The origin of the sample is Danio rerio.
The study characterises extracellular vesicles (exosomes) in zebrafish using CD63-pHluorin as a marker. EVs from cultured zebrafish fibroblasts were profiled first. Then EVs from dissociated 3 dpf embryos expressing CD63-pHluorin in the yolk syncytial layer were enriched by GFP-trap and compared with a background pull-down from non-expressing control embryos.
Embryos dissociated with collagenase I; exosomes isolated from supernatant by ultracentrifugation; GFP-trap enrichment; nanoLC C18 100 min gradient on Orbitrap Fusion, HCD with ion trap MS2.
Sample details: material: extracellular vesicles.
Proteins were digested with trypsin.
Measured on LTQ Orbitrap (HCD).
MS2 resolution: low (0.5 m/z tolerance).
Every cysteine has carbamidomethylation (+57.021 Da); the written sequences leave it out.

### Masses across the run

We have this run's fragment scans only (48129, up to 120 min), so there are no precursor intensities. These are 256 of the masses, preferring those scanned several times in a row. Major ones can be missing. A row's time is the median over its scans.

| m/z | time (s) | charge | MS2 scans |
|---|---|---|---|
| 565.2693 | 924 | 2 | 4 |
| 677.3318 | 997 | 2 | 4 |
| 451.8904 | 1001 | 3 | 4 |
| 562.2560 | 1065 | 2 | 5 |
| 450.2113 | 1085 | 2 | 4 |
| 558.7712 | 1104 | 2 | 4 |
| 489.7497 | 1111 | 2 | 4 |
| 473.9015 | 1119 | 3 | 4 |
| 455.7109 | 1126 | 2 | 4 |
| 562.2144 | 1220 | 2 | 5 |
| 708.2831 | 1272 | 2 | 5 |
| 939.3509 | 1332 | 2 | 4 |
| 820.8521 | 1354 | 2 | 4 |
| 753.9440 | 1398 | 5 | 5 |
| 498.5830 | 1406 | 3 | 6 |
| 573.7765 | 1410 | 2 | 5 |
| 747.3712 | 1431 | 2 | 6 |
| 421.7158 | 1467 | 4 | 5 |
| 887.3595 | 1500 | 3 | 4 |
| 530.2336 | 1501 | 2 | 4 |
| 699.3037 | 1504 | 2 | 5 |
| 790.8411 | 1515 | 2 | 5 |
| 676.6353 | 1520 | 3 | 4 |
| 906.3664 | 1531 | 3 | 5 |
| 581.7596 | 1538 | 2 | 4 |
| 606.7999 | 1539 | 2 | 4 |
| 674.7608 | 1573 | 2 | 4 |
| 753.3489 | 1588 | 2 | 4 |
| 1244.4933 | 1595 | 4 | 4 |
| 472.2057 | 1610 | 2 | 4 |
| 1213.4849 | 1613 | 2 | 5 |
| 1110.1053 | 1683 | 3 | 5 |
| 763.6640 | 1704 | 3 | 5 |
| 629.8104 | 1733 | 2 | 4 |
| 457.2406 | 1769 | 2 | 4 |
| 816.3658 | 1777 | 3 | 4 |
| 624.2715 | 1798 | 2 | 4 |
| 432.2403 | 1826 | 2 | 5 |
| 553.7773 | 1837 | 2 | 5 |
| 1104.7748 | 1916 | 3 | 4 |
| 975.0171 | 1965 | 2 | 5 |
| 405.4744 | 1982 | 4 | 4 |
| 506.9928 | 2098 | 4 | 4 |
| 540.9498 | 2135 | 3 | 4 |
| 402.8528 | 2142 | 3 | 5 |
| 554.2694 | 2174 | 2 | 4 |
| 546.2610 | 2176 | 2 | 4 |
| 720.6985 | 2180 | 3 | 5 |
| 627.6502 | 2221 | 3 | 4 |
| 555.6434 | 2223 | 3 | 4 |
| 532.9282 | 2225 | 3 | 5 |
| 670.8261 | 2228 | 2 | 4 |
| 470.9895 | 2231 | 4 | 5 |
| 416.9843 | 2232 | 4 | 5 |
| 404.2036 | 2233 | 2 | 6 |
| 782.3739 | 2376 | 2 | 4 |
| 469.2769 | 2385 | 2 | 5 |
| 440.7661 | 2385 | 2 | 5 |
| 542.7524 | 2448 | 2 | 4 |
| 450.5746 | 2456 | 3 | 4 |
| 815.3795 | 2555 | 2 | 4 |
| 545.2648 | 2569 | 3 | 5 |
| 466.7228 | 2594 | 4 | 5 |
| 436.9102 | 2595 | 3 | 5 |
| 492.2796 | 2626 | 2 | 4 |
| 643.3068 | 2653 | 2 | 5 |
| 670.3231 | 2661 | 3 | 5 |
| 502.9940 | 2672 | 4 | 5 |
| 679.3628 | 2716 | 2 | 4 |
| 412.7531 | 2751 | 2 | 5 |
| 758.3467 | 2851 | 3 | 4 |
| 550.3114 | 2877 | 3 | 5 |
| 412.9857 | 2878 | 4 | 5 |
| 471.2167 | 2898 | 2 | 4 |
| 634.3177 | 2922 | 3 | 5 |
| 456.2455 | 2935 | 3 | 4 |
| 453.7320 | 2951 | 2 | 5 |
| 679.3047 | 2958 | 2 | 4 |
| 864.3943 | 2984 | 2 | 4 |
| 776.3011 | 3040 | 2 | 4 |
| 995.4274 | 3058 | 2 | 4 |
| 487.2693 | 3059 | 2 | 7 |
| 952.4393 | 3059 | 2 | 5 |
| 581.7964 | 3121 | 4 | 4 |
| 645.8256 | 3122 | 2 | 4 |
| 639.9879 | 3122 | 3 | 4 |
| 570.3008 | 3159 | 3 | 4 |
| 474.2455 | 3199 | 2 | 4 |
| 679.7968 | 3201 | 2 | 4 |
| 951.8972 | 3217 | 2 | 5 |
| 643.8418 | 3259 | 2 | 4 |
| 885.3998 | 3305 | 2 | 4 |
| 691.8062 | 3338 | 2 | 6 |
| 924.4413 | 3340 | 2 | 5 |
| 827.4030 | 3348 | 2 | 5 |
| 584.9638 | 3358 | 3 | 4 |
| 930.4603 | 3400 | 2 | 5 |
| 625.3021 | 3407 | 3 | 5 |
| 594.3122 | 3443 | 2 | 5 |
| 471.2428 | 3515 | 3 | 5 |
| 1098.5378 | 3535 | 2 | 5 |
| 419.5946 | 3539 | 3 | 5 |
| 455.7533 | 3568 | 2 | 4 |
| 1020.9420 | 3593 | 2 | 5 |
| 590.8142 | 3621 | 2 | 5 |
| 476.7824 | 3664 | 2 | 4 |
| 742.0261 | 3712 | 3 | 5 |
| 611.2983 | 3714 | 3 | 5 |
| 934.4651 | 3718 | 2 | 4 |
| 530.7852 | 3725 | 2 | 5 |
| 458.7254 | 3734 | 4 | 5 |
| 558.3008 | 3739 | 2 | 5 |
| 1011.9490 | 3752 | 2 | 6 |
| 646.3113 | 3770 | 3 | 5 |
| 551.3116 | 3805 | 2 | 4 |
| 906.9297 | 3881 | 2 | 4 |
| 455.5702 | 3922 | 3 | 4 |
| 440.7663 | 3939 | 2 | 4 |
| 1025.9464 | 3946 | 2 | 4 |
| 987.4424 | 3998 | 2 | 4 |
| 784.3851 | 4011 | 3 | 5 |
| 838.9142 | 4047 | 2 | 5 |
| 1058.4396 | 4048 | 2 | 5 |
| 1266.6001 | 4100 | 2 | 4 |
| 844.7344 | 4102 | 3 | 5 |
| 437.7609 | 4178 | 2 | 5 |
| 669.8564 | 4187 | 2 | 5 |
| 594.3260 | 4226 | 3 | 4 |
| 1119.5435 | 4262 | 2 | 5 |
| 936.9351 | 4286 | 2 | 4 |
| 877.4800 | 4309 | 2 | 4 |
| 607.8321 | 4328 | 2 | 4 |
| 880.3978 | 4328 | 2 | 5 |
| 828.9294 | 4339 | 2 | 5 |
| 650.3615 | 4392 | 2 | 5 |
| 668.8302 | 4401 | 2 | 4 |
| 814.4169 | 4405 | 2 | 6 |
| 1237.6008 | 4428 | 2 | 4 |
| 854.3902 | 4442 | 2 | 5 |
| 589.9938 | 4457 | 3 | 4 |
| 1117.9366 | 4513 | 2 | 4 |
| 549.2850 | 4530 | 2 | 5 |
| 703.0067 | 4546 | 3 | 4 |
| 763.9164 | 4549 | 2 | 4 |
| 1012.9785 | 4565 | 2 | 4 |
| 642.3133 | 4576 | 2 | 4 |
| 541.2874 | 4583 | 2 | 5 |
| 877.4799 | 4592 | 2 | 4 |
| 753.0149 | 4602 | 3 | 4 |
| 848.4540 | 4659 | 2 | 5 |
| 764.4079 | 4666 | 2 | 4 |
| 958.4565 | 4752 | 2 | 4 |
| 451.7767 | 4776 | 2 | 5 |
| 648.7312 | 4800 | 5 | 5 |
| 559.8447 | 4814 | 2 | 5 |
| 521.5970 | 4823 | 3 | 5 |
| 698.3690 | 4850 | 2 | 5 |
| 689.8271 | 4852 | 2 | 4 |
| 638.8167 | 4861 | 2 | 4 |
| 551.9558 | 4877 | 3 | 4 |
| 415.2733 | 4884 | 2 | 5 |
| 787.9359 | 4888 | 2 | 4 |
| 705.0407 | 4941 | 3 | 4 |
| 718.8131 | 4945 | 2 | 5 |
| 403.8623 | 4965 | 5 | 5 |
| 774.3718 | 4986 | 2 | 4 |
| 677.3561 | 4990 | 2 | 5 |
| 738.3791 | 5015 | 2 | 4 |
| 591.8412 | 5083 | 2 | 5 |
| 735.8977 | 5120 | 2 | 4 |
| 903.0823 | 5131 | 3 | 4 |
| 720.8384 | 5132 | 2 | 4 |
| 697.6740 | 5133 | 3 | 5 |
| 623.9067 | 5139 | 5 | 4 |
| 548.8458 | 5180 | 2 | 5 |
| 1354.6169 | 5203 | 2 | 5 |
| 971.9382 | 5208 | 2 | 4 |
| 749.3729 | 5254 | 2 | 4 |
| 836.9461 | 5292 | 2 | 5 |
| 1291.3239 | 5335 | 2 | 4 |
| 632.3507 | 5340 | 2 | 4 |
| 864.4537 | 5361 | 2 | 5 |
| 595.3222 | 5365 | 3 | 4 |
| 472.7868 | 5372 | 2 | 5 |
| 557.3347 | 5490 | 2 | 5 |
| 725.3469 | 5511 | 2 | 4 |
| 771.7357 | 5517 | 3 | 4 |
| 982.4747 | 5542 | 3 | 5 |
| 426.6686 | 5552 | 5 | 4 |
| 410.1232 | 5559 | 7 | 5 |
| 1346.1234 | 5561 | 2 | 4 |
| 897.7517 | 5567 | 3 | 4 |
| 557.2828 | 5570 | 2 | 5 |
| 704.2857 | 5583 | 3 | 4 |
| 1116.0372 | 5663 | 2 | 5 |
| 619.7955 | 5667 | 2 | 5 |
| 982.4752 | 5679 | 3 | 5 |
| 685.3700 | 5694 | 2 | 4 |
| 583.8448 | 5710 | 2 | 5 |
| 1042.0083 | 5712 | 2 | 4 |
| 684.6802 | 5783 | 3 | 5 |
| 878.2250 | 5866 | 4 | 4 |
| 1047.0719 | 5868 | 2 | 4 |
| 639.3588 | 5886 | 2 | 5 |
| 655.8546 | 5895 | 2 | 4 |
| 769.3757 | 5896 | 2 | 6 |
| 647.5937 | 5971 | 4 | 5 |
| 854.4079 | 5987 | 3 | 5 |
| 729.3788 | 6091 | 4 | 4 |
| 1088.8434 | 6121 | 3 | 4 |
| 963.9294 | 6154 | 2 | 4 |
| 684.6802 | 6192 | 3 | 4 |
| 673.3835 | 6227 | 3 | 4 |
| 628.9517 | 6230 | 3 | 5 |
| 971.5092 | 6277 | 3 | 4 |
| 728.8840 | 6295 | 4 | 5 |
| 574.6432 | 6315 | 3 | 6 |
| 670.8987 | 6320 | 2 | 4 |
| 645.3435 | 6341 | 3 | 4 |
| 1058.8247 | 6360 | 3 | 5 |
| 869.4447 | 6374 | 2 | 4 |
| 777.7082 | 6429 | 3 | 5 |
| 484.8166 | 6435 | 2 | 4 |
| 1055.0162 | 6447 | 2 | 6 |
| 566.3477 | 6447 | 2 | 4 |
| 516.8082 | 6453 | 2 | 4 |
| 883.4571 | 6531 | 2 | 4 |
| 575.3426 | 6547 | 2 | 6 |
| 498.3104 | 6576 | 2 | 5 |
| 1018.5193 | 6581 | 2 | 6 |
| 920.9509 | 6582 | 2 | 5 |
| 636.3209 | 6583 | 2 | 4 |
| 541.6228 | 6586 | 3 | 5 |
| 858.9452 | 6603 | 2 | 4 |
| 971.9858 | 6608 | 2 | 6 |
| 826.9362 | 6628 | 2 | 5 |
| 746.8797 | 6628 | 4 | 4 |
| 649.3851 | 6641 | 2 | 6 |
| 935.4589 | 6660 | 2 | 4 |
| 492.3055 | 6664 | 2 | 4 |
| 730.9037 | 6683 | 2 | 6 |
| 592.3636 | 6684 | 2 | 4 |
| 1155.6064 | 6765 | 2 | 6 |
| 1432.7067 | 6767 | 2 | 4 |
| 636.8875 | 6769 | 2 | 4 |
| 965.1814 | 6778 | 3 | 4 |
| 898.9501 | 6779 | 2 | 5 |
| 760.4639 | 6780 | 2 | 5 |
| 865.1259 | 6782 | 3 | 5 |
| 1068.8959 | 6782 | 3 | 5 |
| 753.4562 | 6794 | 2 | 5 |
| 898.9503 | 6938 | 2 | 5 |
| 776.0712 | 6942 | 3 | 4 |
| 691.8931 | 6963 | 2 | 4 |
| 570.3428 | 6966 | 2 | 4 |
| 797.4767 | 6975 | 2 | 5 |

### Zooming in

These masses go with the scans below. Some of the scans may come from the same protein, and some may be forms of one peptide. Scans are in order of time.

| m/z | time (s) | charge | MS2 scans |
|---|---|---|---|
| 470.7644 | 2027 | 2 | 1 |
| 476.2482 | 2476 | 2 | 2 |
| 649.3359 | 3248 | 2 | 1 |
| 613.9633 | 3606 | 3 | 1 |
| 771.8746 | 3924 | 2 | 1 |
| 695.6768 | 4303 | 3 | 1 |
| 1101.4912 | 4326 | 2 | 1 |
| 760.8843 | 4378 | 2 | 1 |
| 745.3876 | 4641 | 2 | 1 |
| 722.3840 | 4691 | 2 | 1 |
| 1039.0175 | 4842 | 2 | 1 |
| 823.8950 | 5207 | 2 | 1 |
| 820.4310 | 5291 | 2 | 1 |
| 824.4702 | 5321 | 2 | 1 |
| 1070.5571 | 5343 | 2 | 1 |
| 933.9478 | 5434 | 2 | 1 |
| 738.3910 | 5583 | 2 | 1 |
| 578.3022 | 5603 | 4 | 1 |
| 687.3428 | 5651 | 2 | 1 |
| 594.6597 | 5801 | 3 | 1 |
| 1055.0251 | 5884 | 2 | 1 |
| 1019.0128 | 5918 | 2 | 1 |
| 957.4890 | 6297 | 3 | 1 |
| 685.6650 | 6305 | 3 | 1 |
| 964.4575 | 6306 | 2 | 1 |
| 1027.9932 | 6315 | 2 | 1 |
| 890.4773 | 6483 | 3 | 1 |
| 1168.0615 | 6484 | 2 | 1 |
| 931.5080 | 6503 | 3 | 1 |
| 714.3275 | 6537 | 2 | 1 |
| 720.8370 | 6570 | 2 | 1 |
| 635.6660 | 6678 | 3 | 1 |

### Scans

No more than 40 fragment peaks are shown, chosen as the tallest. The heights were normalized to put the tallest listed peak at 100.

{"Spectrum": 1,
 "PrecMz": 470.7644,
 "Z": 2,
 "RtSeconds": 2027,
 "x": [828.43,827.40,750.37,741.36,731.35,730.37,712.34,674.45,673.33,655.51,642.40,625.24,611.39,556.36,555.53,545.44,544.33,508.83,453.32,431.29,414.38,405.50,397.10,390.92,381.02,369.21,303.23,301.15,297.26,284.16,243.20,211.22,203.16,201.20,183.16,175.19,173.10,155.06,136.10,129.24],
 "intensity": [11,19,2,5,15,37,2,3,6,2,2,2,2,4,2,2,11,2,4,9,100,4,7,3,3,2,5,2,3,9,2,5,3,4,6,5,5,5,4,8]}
Match: LPGEIQGAR
Estimated confidence: 99%
Annotation:
  175.19 y(1)
  183.16 a(2)
  211.22 b(2)
  303.23 y(3)
  369.21 a(4)
  397.10 b(4)
  414.38 y(8)++
  431.29 y(4)
  544.33 y(5)
  545.44 y(5) M+1
  673.33 y(6)
  674.45 y(6) M+1
  712.34 y(7)-H2O
  730.37 y(7)
  731.35 y(7) M+1
  827.40 y(8)
  828.43 y(8) M+1

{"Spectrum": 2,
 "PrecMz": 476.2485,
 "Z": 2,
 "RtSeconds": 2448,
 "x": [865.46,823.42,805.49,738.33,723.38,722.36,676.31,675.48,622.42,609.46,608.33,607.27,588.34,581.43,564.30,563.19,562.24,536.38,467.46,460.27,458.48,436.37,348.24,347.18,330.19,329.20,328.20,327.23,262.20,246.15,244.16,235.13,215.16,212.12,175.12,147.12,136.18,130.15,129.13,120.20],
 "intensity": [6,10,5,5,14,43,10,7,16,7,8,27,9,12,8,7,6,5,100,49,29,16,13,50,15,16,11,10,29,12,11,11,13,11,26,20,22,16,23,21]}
Match: QTDFITAR
Estimated confidence: 99%
Annotation:
  120.20 imm. F
  175.12 y(1)
  212.12 b(2)-H2O
  246.15 y(2)
  327.23 b(3)-H2O
  328.20 b(3)-NH3
  329.20 y(3)-H2O
  347.18 y(3)
  460.27 y(4)
  467.46 precursor-H2O++
  588.34 b(5)-NH3
  607.27 y(5)
  608.33 y(5) M+1
  722.36 y(6)
  723.38 y(6) M+1
  805.49 y(7)-H2O
  823.42 y(7)

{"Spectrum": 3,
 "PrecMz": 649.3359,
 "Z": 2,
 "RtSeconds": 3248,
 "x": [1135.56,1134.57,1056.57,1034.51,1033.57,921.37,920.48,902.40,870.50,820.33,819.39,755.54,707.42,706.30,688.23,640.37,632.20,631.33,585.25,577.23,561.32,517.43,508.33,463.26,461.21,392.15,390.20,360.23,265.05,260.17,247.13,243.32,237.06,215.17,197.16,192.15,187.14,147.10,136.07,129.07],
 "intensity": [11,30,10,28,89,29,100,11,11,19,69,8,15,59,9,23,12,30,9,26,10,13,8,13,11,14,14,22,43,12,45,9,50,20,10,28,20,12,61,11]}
Match: YTLTLENASGTK
Estimated confidence: 99%
Annotation:
  129.07 y(1)-H2O
  147.10 y(1)
  237.06 a(2)
  247.13 b(2)-H2O
  265.05 b(2)
  360.23 b(3)-H2O
  392.15 y(4)
  461.21 b(4)-H2O
  463.26 y(5)
  508.33 y(10)-H2O++
  517.43 y(10)++
  577.23 y(6)
  640.37 precursor-H2O++
  688.23 y(7)-H2O
  706.30 y(7)
  707.42 y(7) M+1
  819.39 y(8)
  820.33 y(8) M+1
  902.40 y(9)-H2O
  920.48 y(9)
  921.37 y(9) M+1
  1033.57 y(10)
  1034.51 y(10) M+1
  1134.57 y(11)
  1135.56 y(11) M+1

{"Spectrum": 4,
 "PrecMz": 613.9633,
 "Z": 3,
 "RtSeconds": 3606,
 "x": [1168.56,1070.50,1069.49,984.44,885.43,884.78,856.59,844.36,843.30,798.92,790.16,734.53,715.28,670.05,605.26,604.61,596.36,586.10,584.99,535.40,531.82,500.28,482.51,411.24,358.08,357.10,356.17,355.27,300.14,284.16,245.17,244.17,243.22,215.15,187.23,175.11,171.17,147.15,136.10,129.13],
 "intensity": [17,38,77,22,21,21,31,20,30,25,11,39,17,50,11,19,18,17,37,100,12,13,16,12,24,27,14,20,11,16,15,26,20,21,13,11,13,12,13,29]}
Match: AGDEEGIVPEKEYTFR
Estimated confidence: 99%
Annotation:
  129.13 b(2)
  136.10 imm. Y
  175.11 y(1)
  187.23 b(4)++
  244.17 b(3)
  535.40 y(8)++
  584.99 y(9)++
  670.05 y(11)++
  715.28 y(5)
  734.53 y(12)++
  798.92 y(13)++
  843.30 y(6)
  844.36 y(6) M+1
  856.59 y(14)++
  884.78 y(15)++
  1069.49 y(8)
  1070.50 y(8) M+1
  1168.56 y(9)

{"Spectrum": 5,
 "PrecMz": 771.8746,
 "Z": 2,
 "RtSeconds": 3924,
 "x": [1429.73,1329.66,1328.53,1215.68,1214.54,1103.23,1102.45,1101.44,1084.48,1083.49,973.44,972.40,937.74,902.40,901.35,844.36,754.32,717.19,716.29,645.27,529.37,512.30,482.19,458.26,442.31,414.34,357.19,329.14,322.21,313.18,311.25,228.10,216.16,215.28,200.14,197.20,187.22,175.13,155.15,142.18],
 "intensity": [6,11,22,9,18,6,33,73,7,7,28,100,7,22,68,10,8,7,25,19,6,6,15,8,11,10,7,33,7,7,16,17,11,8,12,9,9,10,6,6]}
Match: ITNLEAGQAYCFR
Estimated confidence: 99%
Annotation:
  175.13 y(1)
  187.22 a(2)
  197.20 b(2)-H2O
  215.28 b(2)
  311.25 b(3)-H2O
  322.21 y(2)
  329.14 b(3)
  414.34 a(4)
  442.31 b(4)
  482.19 y(3)
  645.27 y(4)
  716.29 y(5)
  717.19 y(5) M+1
  844.36 y(6)
  901.35 y(7)
  902.40 y(7) M+1
  972.40 y(8)
  973.44 y(8) M+1
  1083.49 y(9)-H2O
  1084.48 y(9)-NH3
  1101.44 y(9)
  1102.45 y(9) M+1
  1214.54 y(10)
  1215.68 y(10) M+1
  1328.53 y(11)
  1329.66 y(11) M+1
  1429.73 y(12)

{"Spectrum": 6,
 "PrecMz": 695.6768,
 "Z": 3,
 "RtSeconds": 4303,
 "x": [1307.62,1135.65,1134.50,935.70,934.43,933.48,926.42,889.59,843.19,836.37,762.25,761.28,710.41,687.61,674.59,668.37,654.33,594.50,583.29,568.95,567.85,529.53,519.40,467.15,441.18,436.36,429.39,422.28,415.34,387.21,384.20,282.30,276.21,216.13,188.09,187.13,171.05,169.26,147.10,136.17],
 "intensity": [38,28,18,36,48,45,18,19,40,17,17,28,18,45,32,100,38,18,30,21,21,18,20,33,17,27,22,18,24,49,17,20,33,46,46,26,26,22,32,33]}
Match: NTGEYTITASNPFGIKDEK
Estimated confidence: 99%
Annotation:
  136.17 imm. Y
  147.10 y(1)
  188.09 a(2)
  216.13 b(2)
  276.21 y(2)
  384.20 b(4)-H2O
  436.36 y(12)+++
  467.15 b(9)-H2O++ or y(8)++
  519.40 y(4)
  567.85 y(10)++ or b(11)-H2O++
  594.50 y(11)-H2O++
  654.33 y(12)++
  710.41 y(13)++
  761.28 b(7)-H2O or y(14)++
  836.37 y(7)
  926.42 y(17)-H2O++
  933.48 y(8)
  935.70 y(17)++
  1134.50 y(10)

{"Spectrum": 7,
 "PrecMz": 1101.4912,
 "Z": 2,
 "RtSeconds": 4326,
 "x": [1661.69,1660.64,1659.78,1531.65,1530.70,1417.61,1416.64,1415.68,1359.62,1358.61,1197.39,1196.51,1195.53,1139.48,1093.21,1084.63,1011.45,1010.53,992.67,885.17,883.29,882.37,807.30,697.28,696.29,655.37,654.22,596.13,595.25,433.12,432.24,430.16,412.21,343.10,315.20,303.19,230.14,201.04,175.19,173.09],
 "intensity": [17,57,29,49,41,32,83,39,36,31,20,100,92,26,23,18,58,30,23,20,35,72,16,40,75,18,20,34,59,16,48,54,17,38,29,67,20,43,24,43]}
Match: TVNDLEDGYGQQWTYEQR
Estimated confidence: 99%
Annotation:
  173.09 a(2)
  175.19 y(1)
  201.04 b(2)
  303.19 y(2)
  315.20 b(3)
  412.21 b(4)-H2O
  430.16 b(4)
  432.24 y(3)
  433.12 y(3) M+1
  595.25 y(4)
  654.22 b(6)-H2O
  696.29 y(5)
  697.28 y(5) M+1
  882.37 y(6)
  883.29 y(6) M+1
  992.67 y(16)-H2O++
  1010.53 y(7)
  1195.53 y(9)
  1358.61 y(10)
  1415.68 y(11)
  1530.70 y(12)
  1659.78 y(13)

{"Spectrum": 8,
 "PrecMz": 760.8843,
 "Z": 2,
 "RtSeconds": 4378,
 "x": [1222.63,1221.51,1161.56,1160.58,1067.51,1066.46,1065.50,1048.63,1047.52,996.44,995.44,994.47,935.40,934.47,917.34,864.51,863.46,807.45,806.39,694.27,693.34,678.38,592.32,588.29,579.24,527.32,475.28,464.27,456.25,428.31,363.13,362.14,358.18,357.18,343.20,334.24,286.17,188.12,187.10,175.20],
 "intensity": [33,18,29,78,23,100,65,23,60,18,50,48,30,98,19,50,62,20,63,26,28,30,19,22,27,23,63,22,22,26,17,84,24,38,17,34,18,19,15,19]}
Match: ADIGVAMGITGSDVSK
Estimated confidence: 99%
Annotation:
  187.10 b(2)
  357.18 b(4)
  428.31 a(5)
  456.25 b(5)
  527.32 b(6)
  592.32 y(6)
  693.34 y(7)
  806.39 y(8)
  807.45 y(8) M+1
  863.46 y(9)
  994.47 y(10)
  1065.50 y(11)
  1221.51 y(13)

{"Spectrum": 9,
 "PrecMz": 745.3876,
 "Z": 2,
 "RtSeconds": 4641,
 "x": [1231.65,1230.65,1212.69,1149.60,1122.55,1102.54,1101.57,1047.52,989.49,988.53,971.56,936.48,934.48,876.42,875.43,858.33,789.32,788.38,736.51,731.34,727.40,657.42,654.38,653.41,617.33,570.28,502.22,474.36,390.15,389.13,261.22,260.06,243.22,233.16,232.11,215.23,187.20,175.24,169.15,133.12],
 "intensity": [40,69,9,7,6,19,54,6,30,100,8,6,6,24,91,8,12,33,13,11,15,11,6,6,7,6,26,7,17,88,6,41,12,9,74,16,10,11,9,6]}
Match: CVEILSGNVETLR
Estimated confidence: 99%
Annotation:
  133.12 a(1)
  175.24 y(1)
  232.11 a(2)
  260.06 b(2)
  389.13 b(3) or y(3)
  474.36 a(4)
  502.22 b(4)
  617.33 y(5)
  731.34 y(6)
  736.51 precursor-H2O++
  788.38 y(7)
  789.32 y(7) M+1
  858.33 y(8)-NH3
  875.43 y(8)
  876.42 y(8) M+1
  971.56 y(9)-NH3
  988.53 y(9)
  989.49 y(9) M+1
  1101.57 y(10)
  1102.54 y(10) M+1
  1212.69 y(11)-H2O
  1230.65 y(11)
  1231.65 y(11) M+1

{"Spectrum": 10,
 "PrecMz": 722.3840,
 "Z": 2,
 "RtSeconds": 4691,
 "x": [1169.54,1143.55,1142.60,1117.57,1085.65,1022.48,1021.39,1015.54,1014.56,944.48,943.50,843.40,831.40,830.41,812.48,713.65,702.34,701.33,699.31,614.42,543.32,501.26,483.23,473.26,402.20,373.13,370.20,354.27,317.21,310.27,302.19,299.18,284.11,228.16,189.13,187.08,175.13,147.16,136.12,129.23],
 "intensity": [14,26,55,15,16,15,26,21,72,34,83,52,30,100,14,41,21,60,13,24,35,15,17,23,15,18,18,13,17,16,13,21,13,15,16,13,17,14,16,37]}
Match: MGIGAALESAPTVAR
Estimated confidence: 99%
Annotation:
  175.13 y(1)
  189.13 b(2)
  228.16 y(2)-H2O
  284.11 b(3)-H2O
  302.19 b(3)
  402.20 a(5)
  473.26 a(6)
  483.23 b(6)-H2O
  501.26 b(6)
  543.32 y(5)
  614.42 y(6) or b(7)
  701.33 y(7)
  702.34 y(7) M+1
  713.65 precursor-H2O++
  812.48 b(9)-H2O or y(8)-H2O
  830.41 y(8)
  831.40 y(8) M+1
  943.50 y(9)
  944.48 y(9) M+1
  1014.56 y(10)
  1015.54 y(10) M+1
  1085.65 y(11)
  1142.60 y(12)
  1143.55 y(12) M+1

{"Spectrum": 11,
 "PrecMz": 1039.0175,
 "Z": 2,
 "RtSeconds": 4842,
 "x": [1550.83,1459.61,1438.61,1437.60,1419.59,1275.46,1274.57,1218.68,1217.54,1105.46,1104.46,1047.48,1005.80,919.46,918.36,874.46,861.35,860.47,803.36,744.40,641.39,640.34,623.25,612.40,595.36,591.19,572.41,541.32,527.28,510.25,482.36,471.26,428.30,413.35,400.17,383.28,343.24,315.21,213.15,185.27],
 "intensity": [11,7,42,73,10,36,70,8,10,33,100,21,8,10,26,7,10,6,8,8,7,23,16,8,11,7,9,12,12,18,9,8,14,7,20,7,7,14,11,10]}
Match: VLAENIYGIGEGCETAGPVK
Estimated confidence: 99%
Annotation:
  185.27 a(2)
  213.15 b(2)
  343.24 y(3)
  383.28 y(4)-NH3
  400.17 y(4)
  413.35 b(4)
  471.26 y(5)
  510.25 b(5)-NH3
  527.28 b(5)
  572.41 y(6)
  612.40 a(6)
  623.25 b(6)-NH3
  640.34 b(6)
  641.39 b(6) M+1
  803.36 b(7)
  860.47 b(8)
  861.35 y(8)
  918.36 y(9)
  919.46 y(9) M+1
  1047.48 y(10)
  1104.46 y(11)
  1105.46 y(11) M+1
  1217.54 y(12)
  1218.68 y(12) M+1
  1274.57 y(13)
  1275.46 y(13) M+1
  1419.59 y(14)-H2O
  1437.60 y(14)
  1438.61 y(14) M+1
  1550.83 y(15)

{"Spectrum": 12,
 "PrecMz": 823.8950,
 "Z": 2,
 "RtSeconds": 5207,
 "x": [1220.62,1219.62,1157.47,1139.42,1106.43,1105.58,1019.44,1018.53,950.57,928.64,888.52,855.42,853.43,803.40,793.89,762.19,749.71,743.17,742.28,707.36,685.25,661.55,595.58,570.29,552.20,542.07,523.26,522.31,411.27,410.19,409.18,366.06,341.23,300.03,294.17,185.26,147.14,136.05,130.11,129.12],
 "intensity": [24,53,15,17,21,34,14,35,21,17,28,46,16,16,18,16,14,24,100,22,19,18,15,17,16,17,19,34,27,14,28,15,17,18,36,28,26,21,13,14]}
Match: GAGNQNSYIGYLDFK
Estimated confidence: 99%
Annotation:
  129.12 b(2) or y(1)-H2O
  136.05 imm. Y
  147.14 y(1)
  294.17 y(2)
  300.03 b(4)
  409.18 y(3)
  411.27 b(5)-NH3
  522.31 y(4)
  542.07 b(6)
  685.25 y(5)
  742.28 y(6)
  743.17 y(6) M+1
  855.42 y(7)
  1018.53 y(8)
  1019.44 y(8) M+1
  1105.58 y(9)
  1106.43 y(9) M+1
  1219.62 y(10)
  1220.62 y(10) M+1

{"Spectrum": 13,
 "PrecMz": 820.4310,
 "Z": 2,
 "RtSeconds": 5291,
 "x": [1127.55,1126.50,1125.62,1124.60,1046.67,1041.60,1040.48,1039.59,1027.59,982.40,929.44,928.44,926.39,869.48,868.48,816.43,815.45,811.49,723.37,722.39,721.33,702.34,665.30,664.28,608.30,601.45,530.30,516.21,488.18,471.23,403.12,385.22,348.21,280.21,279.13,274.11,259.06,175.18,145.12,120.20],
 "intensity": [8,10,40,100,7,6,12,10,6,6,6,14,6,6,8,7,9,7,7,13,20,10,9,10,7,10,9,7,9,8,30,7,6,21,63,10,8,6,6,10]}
Match: SGEEIPVLITAPEER
Estimated confidence: 99%
Annotation:
  145.12 b(2)
  175.18 y(1)
  274.11 b(3)
  385.22 b(4)-H2O
  403.12 b(4)
  488.18 a(5)
  516.21 b(5)
  530.30 y(4)
  601.45 y(5)
  702.34 y(6)
  811.49 precursor-H2O++
  815.45 y(7)
  928.44 y(8)
  929.44 y(8) M+1
  1027.59 y(9)
  1039.59 b(10)
  1124.60 y(10)
  1125.62 y(10) M+1

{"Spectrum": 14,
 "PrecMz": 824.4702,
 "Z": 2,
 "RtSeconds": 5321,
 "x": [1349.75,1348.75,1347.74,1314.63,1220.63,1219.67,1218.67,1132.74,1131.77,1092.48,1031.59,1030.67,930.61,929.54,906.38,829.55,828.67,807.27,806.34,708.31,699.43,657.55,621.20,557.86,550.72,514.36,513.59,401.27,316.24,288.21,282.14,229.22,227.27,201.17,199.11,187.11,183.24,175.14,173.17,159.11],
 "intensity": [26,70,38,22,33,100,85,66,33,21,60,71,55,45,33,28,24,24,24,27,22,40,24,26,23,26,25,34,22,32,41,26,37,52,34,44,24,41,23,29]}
Match: ISVESTTTNTVLLIR via the M+1 peak
Estimated confidence: 99%
Annotation:
  173.17 a(2)
  175.14 y(1)
  183.24 b(2)-H2O
  201.17 b(2)
  282.14 b(3)-H2O
  288.21 y(2)
  401.27 y(3)
  514.36 y(4)
  828.67 y(7)
  929.54 y(8)
  1030.67 y(9)
  1131.77 y(10)
  1218.67 y(11)
  1347.74 y(12)

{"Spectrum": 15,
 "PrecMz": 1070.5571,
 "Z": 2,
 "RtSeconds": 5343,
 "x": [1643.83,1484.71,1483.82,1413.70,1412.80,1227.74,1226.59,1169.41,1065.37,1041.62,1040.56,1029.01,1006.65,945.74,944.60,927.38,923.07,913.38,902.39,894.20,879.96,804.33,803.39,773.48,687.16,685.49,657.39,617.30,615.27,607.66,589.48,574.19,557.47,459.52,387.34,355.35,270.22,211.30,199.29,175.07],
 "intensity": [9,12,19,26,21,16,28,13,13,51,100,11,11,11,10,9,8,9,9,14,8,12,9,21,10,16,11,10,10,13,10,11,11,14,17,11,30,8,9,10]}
Match: VVAINCAGEGEPGLTDAVIVR
Estimated confidence: 99%
Annotation:
  175.07 y(1)
  199.29 b(2)
  270.22 b(3)
  355.35 a(4)
  387.34 y(3)
  557.47 y(5)
  657.39 b(6)
  773.48 y(7)
  1040.56 y(10)
  1041.62 y(10) M+1
  1226.59 y(12) or a(13)
  1412.80 y(14)
  1483.82 y(15)
  1484.71 y(15) M+1
  1643.83 y(16)

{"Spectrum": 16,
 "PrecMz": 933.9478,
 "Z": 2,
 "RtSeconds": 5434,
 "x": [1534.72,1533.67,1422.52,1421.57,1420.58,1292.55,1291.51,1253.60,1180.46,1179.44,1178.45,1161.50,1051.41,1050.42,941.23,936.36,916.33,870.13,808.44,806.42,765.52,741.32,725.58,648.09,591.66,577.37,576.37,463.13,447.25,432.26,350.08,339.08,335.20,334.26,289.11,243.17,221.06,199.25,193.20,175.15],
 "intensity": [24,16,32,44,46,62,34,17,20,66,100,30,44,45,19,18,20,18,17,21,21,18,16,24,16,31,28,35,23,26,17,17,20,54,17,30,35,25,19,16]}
Match: GYIIEIQDEGTSEWAR
Estimated confidence: 99%
Annotation:
  175.15 y(1)
  193.20 a(2)
  221.06 b(2)
  334.26 b(3)
  432.26 y(3)
  447.25 b(4)
  576.37 b(5)
  648.09 y(5)
  806.42 y(7)
  1050.42 y(9)
  1161.50 y(10)-NH3
  1178.45 y(10)
  1179.44 y(10) M+1
  1291.51 y(11)
  1420.58 y(12)
  1421.57 y(12) M+1
  1533.67 y(13)

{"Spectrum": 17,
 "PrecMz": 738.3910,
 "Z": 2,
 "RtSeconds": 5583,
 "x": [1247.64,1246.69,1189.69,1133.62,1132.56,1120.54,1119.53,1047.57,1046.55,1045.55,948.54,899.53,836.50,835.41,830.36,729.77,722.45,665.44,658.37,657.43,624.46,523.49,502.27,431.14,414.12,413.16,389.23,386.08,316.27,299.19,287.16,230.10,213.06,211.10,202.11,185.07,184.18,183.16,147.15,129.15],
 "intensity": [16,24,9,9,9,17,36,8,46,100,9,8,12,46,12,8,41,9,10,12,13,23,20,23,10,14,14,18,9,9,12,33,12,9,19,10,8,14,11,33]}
Match: NDGGSPIIGYIIEK
Estimated confidence: 99%
Annotation:
  129.15 y(1)-H2O
  147.15 y(1)
  202.11 a(2)
  213.06 b(2)-NH3
  230.10 b(2)
  287.16 b(3)
  389.23 y(3)
  413.16 b(5)-H2O
  431.14 b(5)
  502.27 y(4)
  523.49 y(9)++
  665.44 y(5)
  722.45 y(6)
  835.41 y(7)
  836.50 y(7) M+1
  948.54 y(8)
  1045.55 y(9)
  1046.55 y(9) M+1
  1132.56 y(10)
  1189.69 y(11)
  1246.69 y(12)
  1247.64 y(12) M+1

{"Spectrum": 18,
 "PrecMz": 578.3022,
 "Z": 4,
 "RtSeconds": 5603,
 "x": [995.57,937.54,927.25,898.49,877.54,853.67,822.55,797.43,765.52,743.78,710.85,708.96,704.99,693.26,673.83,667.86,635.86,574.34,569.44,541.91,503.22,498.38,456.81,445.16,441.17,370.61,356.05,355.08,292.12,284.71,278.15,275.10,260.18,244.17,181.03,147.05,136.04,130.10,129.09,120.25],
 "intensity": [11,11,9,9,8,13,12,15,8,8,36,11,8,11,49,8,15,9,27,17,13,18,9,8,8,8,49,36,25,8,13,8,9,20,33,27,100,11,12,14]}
Match: YQLSIHELEDSPTGHLLVMK
Estimated confidence: 99%
Annotation:
  129.09 y(1)-H2O
  136.04 imm. Y
  147.05 y(1)
  260.18 y(2)-H2O
  275.10 b(2)-NH3
  278.15 y(2)
  292.12 b(2)
  498.38 y(9)++
  541.91 y(10)++
  569.44 y(15)+++
  673.83 y(18)+++
  797.43 y(7)
  853.67 y(15)++
  898.49 y(8)
  995.57 y(9)

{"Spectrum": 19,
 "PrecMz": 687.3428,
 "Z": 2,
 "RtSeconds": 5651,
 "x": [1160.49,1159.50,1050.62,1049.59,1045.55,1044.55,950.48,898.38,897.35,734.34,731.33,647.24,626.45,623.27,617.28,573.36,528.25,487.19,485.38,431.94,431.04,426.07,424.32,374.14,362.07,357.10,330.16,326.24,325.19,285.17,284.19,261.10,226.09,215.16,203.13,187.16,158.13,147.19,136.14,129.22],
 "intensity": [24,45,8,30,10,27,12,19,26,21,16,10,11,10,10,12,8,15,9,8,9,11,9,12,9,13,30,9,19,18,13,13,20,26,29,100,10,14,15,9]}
Match: TLDFYSCLINK
Estimated confidence: 99%
Annotation:
  136.14 imm. Y
  147.19 y(1)
  187.16 a(2)
  215.16 b(2)
  261.10 y(2)
  330.16 b(3)
  357.10 y(3)-NH3
  374.14 y(3)
  487.19 y(4)
  647.24 y(5)
  734.34 y(6)
  897.35 y(7)
  898.38 y(7) M+1
  1044.55 y(8)
  1045.55 y(8) M+1
  1159.50 y(9)
  1160.49 y(9) M+1

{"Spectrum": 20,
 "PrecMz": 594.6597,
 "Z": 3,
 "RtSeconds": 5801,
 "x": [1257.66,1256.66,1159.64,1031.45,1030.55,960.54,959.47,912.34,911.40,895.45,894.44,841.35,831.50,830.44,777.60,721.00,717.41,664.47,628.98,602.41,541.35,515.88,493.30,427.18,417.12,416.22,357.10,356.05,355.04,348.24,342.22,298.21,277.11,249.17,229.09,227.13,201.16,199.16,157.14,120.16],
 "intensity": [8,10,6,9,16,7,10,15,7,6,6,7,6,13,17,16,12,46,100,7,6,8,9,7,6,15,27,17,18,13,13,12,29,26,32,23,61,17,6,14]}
Match: DILLAPEAELDADLRK
Estimated confidence: 99%
Annotation:
  201.16 a(2)
  229.09 b(2)
  342.22 b(3)
  416.22 y(3)
  427.18 a(4)
  515.88 y(9)++
  602.41 y(5)
  628.98 y(11)++
  664.47 y(12)++
  717.41 y(6)
  721.00 y(13)++
  777.60 y(14)++
  830.44 y(7)
  831.50 y(7) M+1
  959.47 y(8)
  960.54 y(8) M+1
  1030.55 y(9)
  1031.45 y(9) M+1
  1159.64 y(10)
  1256.66 y(11)
  1257.66 y(11) M+1

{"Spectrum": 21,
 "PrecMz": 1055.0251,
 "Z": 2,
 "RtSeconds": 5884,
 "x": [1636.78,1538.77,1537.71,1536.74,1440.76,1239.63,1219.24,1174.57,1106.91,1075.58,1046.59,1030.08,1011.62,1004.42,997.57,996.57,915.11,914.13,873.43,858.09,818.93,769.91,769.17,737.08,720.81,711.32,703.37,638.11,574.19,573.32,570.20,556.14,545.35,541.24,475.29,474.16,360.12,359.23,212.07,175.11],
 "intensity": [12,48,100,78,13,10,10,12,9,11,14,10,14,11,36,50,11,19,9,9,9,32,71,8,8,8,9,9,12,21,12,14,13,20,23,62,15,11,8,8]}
Match: NPFDVPGPCEPPVITNVTR
Estimated confidence: 99%
Annotation:
  175.11 y(1)
  212.07 b(2)
  359.23 b(3)
  474.16 b(4)
  475.29 b(4) M+1
  545.35 a(5)
  556.14 b(5)-NH3
  573.32 b(5) or y(5)-NH3
  703.37 y(6)
  711.32 y(13)-H2O++
  720.81 y(13)++
  769.17 y(14)++
  818.93 y(15)++
  996.57 y(9)
  997.57 y(9) M+1
  1536.74 y(14)

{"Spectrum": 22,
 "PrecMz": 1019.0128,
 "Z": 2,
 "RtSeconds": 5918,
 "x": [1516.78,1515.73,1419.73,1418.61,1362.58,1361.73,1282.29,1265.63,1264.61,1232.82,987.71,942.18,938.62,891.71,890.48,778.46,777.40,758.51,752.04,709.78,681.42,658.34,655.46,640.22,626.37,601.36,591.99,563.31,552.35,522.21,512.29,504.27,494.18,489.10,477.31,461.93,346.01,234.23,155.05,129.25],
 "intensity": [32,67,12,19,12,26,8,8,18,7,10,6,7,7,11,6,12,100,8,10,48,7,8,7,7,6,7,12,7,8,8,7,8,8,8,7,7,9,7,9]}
Match: DTFGTPGPPYNLTITEVSK
Estimated confidence: 99%
Annotation:
  234.23 y(2)
  346.01 b(3)-H2O
  494.18 a(5)
  504.27 b(5)-H2O
  522.21 b(5)
  563.31 y(5)
  601.36 b(6)-H2O
  681.42 y(12)++
  709.78 y(13)++
  758.51 y(14)++
  777.40 y(7)
  778.46 y(7) M+1
  890.48 y(8)
  1264.61 y(11)
  1265.63 y(11) M+1
  1361.73 y(12)
  1362.58 y(12) M+1
  1418.61 y(13)
  1419.73 y(13) M+1
  1515.73 y(14)
  1516.78 y(14) M+1

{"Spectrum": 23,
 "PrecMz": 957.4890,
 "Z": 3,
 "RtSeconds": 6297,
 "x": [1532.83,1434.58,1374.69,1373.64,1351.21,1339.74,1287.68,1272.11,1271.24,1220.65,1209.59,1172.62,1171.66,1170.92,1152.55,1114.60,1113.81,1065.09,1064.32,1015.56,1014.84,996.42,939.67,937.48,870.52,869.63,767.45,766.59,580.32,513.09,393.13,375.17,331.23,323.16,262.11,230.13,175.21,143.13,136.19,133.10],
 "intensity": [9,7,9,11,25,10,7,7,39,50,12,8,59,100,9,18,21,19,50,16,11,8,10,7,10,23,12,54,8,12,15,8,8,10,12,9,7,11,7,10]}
Match: GICTVNVVDRPQPPEGPVIFDEIYR
Estimated confidence: 90%
Annotation:
  136.19 imm. Y
  143.13 a(2)
  175.21 y(1)
  323.16 b(6)++
  331.23 b(3)
  580.32 y(4)
  766.59 y(13)++
  937.48 y(7)-H2O
  1014.84 y(17)++ or b(19)++
  1064.32 y(18)++
  1113.81 y(19)++
  1170.92 y(20)++
  1339.74 b(12)
  1434.58 y(12)

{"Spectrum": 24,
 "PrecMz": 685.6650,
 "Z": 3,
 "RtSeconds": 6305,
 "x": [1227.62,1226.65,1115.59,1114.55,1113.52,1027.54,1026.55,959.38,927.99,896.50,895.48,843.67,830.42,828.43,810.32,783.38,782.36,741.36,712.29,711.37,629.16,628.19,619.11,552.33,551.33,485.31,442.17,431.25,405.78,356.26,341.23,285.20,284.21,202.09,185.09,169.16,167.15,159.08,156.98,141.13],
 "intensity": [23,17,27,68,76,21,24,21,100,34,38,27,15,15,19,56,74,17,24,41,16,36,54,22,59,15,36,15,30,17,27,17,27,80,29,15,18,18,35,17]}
Match: SNPAGTDWISMIACPIGHK
Estimated confidence: 99%
Annotation:
  159.08 imm. W
  185.09 b(2)-NH3
  202.09 b(2)
  284.21 y(2)
  341.23 y(3)
  356.26 y(6)++
  551.33 y(5)
  552.33 y(5) M+1
  711.37 y(6)
  712.29 y(6) M+1
  782.36 y(7)
  843.67 y(15)++
  895.48 y(8)
  1026.55 y(9)
  1113.52 y(10)
  1226.65 y(11)

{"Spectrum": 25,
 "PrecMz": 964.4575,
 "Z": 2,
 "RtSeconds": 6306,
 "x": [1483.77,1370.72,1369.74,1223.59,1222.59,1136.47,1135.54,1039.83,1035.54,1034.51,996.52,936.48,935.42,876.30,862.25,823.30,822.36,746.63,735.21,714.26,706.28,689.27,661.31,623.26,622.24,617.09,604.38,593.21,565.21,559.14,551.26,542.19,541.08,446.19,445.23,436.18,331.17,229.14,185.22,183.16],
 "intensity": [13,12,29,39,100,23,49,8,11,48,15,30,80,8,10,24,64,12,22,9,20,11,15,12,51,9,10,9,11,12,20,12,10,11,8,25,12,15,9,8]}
Match: IDTDNFSTVLSIADCTR
Estimated confidence: 99%
Annotation:
  229.14 b(2)
  436.18 y(3)
  445.23 b(4)
  541.08 b(5)-H2O
  542.19 b(5)-NH3
  551.26 y(4)
  559.14 b(5)
  622.24 y(5)
  623.26 y(5) M+1
  689.27 b(6)-NH3
  706.28 b(6)
  735.21 y(6)
  822.36 y(7)
  823.30 y(7) M+1
  876.30 b(8)-H2O
  935.42 y(8)
  936.48 y(8) M+1
  1034.51 y(9)
  1035.54 y(9) M+1
  1135.54 y(10)
  1136.47 y(10) M+1
  1222.59 y(11)
  1223.59 y(11) M+1
  1369.74 y(12)
  1370.72 y(12) M+1
  1483.77 y(13)

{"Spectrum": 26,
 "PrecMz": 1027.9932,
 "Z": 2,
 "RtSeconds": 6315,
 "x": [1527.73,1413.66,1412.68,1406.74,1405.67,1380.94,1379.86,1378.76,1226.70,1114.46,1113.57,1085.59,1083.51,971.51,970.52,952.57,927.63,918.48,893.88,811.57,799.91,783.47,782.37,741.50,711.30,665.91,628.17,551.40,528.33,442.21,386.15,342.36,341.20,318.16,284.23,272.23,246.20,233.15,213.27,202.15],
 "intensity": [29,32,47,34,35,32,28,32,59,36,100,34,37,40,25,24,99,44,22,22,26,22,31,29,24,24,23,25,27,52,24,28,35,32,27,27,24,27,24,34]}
The same neutral mass as scan 24, at another charge and at about the same time. The peaks in common include scan 24's b(2), y(2), y(3), y(5), y(6), y(7), y(10) and y(11).
Match: SNPAGTDWISMIACPIGHK
Estimated confidence: 99%
Annotation:
  202.15 b(2)
  284.23 y(2)
  341.20 y(3)
  528.33 b(6)
  551.40 y(5)
  711.30 y(6)
  782.37 y(7)
  927.63 y(17)++
  1113.57 y(10)
  1114.46 y(10) M+1
  1226.70 y(11)
  1412.68 y(12)
  1413.66 y(12) M+1
  1527.73 y(13)

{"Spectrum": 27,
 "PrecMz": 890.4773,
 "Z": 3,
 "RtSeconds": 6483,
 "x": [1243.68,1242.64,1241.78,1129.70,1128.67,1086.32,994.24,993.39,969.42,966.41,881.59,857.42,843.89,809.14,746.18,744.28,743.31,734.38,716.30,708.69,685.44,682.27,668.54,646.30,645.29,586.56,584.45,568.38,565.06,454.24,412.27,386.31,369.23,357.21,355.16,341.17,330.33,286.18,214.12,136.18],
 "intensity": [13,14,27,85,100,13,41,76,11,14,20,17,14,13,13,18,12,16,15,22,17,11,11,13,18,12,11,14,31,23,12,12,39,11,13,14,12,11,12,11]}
Match: TAINVSVPSEESDVIPIIAEHVPPR
Estimated confidence: 90%
Annotation:
  286.18 b(3)
  369.23 y(3)
  565.06 y(10)++
  568.38 b(6)-H2O
  685.44 b(7)
  716.30 y(6)-H2O
  734.38 y(6)
  993.39 y(18)++
  1086.32 y(20)++
  1128.67 y(10)
  1129.70 y(10) M+1
  1241.78 y(11)
  1242.64 y(11) M+1

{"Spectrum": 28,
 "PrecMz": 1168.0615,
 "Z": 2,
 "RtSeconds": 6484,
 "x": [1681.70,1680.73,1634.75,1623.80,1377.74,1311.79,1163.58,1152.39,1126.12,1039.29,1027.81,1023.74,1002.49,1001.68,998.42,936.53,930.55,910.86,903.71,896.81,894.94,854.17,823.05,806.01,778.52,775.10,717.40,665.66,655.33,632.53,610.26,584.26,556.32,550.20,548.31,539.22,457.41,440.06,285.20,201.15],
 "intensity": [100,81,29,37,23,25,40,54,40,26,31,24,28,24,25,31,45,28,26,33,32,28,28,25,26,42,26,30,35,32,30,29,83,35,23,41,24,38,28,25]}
Match: VAAENAVGPSEFCELEDSVLAK
Estimated confidence: 90%
Annotation:
  201.15 y(2)-NH3
  457.41 a(5)
  539.22 b(6)-NH3
  556.32 b(6)
  632.53 y(6)
  655.33 b(7)
  1163.58 y(10)
  1623.80 y(14)
  1680.73 y(15)
  1681.70 y(15) M+1

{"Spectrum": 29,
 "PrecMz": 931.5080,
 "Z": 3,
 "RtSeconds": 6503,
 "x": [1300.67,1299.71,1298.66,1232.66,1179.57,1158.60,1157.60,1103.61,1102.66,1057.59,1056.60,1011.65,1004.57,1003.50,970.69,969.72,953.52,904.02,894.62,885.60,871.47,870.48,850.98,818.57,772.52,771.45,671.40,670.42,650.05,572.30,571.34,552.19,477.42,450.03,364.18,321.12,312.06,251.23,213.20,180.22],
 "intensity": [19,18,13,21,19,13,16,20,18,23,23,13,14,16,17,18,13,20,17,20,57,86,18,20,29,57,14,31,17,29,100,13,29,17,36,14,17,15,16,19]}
Match: LHILPVDSQVESTDTTSVVTVPVSLR
Estimated confidence: 90%
Annotation:
  251.23 b(2)
  364.18 b(3)
  477.42 b(4)
  571.34 y(5)
  572.30 y(5) M+1
  670.42 y(6)
  671.40 y(6) M+1
  771.45 y(7)
  772.52 y(7) M+1
  818.57 b(15)++
  870.48 y(8)
  871.47 y(8) M+1
  969.72 y(9)
  1003.50 b(9)
  1011.65 b(19)++
  1056.60 y(10)
  1102.66 b(10)
  1157.60 y(11)
  1300.67 b(12)-H2O or b(25)-H2O++

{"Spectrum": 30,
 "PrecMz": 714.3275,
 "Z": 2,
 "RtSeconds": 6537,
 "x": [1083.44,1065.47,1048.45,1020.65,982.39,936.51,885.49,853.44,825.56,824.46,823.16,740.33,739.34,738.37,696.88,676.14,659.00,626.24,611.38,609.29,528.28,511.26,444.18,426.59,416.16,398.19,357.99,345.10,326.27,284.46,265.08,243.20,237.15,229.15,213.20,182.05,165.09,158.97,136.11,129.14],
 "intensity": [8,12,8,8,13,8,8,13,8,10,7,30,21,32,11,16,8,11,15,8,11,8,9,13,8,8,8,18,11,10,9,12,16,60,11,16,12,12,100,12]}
Match: NPGGWVEIETYY
Estimated confidence: 99%
Annotation:
  136.11 imm. Y
  158.97 imm. W
  165.09 y(1)-NH3
  182.05 y(1)
  326.27 b(4)
  345.10 y(2)
  611.38 b(6)
  740.33 b(7)
  853.44 b(8)
  982.39 b(9)
  1065.47 b(10)-H2O
  1083.44 b(10)

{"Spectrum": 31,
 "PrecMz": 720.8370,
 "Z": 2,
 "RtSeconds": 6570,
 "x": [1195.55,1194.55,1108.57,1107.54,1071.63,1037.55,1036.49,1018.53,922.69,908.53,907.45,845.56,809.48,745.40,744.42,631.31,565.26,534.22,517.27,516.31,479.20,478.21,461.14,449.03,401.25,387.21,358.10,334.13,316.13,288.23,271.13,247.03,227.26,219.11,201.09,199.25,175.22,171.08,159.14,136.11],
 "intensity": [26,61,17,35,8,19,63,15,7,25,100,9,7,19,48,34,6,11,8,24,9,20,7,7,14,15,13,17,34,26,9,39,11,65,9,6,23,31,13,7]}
Match: DMSAEYLDDILR
Estimated confidence: 99%
Annotation:
  136.11 imm. Y
  175.22 y(1)
  219.11 a(2)
  247.03 b(2)
  271.13 y(2)-NH3
  288.23 y(2)
  316.13 b(3)-H2O
  334.13 b(3)
  387.21 b(4)-H2O
  401.25 y(3)
  516.31 y(4)
  517.27 y(4) M+1
  534.22 b(5)
  631.31 y(5)
  744.42 y(6)
  745.40 y(6) M+1
  907.45 y(7)
  908.53 y(7) M+1
  1018.53 y(8)-H2O
  1036.49 y(8)
  1037.55 y(8) M+1
  1107.54 y(9)
  1108.57 y(9) M+1
  1194.55 y(10)
  1195.55 y(10) M+1

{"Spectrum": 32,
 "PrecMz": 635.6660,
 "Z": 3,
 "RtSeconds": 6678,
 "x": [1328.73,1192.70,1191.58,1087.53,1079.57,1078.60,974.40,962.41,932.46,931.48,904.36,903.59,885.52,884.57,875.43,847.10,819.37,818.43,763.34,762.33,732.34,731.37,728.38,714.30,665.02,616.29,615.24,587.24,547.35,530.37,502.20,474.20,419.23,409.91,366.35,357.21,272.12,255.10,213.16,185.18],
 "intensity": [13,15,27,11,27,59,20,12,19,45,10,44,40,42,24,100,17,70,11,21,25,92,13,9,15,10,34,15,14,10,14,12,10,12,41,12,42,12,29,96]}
Match: VLGFCHLFLSPSQFPR
Estimated confidence: 99%
Annotation:
  185.18 a(2)
  213.16 b(2)
  255.10 y(2)-NH3
  272.12 y(2)
  366.35 y(6)++
  409.91 y(7)++
  419.23 y(3)
  547.35 y(4)
  665.02 y(11)++
  714.30 b(6)
  731.37 y(6)
  732.34 y(6) M+1
  818.43 y(7)
  819.37 y(7) M+1
  847.10 y(14)++
  903.59 y(15)++
  931.48 y(8)
  932.46 y(8) M+1
  974.40 b(8)
  1078.60 y(9)
  1079.57 y(9) M+1
  1087.53 b(9)
  1191.58 y(10)
  1192.70 y(10) M+1
  1328.73 y(11)

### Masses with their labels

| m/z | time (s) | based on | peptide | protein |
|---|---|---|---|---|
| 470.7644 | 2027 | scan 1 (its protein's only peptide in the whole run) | LPGEIQGAR | cldn1 (rests on one peptide) |
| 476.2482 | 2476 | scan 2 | QTDFITAR | ttn.2 |
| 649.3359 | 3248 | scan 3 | YTLTLENASGTK | ttn.2 |
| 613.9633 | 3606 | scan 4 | AGDEEGIVPEKEYTFR | ttn.2 |
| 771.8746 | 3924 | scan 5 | ITNLEAGQAYCFR | ttn.2 |
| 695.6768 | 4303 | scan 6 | NTGEYTITASNPFGIKDEK | ttn.2 |
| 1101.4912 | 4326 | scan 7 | TVNDLEDGYGQQWTYEQR | atp1a2a |
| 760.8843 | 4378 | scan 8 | ADIGVAMGITGSDVSK | atp1a2a |
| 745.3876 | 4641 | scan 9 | CVEILSGNVETLR | atp1a2a |
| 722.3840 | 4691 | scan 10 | MGIGAALESAPTVAR | ttn.2 |
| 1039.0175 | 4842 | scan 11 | VLAENIYGIGEGCETAGPVK | ttn.2 |
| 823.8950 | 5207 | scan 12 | GAGNQNSYIGYLDFK | glt8d1 |
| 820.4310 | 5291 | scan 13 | SGEEIPVLITAPEER | glt8d1 |
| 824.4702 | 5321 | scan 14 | ISVESTTTNTVLLIR via the M+1 peak | ttn.2 |
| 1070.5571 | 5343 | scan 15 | VVAINCAGEGEPGLTDAVIVR | ttn.2 |
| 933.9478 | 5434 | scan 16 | GYIIEIQDEGTSEWAR | ttn.2 |
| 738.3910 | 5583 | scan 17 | NDGGSPIIGYIIEK | ttn.2 |
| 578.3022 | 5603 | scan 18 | YQLSIHELEDSPTGHLLVMK | atp1a2a |
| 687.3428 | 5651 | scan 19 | TLDFYSCLINK | ttn.2 |
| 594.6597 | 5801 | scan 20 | DILLAPEAELDADLRK | ttn.2 |
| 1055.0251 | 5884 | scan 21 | NPFDVPGPCEPPVITNVTR | ttn.2 |
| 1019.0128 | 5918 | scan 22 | DTFGTPGPPYNLTITEVSK | ttn.2 |
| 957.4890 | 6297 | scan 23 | GICTVNVVDRPQPPEGPVIFDEIYR | ttn.2 |
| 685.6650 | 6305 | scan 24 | SNPAGTDWISMIACPIGHK | a variant or close relative of si:ch211-251f6.7 |
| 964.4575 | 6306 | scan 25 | IDTDNFSTVLSIADCTR | ttn.2 |
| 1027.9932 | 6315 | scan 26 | SNPAGTDWISMIACPIGHK | a variant or close relative of si:ch211-251f6.7 |
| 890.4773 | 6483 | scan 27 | TAINVSVPSEESDVIPIIAEHVPPR | ttn.2 |
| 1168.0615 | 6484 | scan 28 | VAAENAVGPSEFCELEDSVLAK | ttn.2 |
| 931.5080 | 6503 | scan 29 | LHILPVDSQVESTDTTSVVTVPVSLR | ttn.2 |
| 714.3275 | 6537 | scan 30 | NPGGWVEIETYY | atp1a2a |
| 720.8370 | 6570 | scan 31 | DMSAEYLDDILR | a variant or close relative of atp1a2a |
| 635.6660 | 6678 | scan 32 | VLGFCHLFLSPSQFPR | atp1a2a |

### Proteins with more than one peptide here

- Scans 2, 3, 4, 5, 6, 10, 11, 14, 15, 16, 17, 19, 20, 21, 22, 23, 25, 27, 28 and 29: 20 peptides of Titin isoform X1 (ttn.2, A0AC58GHF7). These scans cover residues 12795-12835, 12984-12999, 13769-13789, 14013-14026, 14434-14449, 14554-14579, 15599-15623, 16256-16272, 16381-16395, 17877-17884, 17967-17991, 18182-18200, 18385-18400, 18546-18578, 18728-18742, 19145-19163, 20211-20221 and 21710-21721 of its 31820 residues.
- Scans 7, 8, 9, 18, 30, 31 and 32: 7 peptides of Sodium/potassium-transporting ATPase subunit alpha (atp1a2a, Q9DGL5) or of its close relatives.
- Scans 12 and 13: 2 peptides of Glycosyltransferase 8 domain-containing protein 1 (glt8d1, Q5U3H3). These scans cover residues 61-75 and 207-221 of its 365 residues.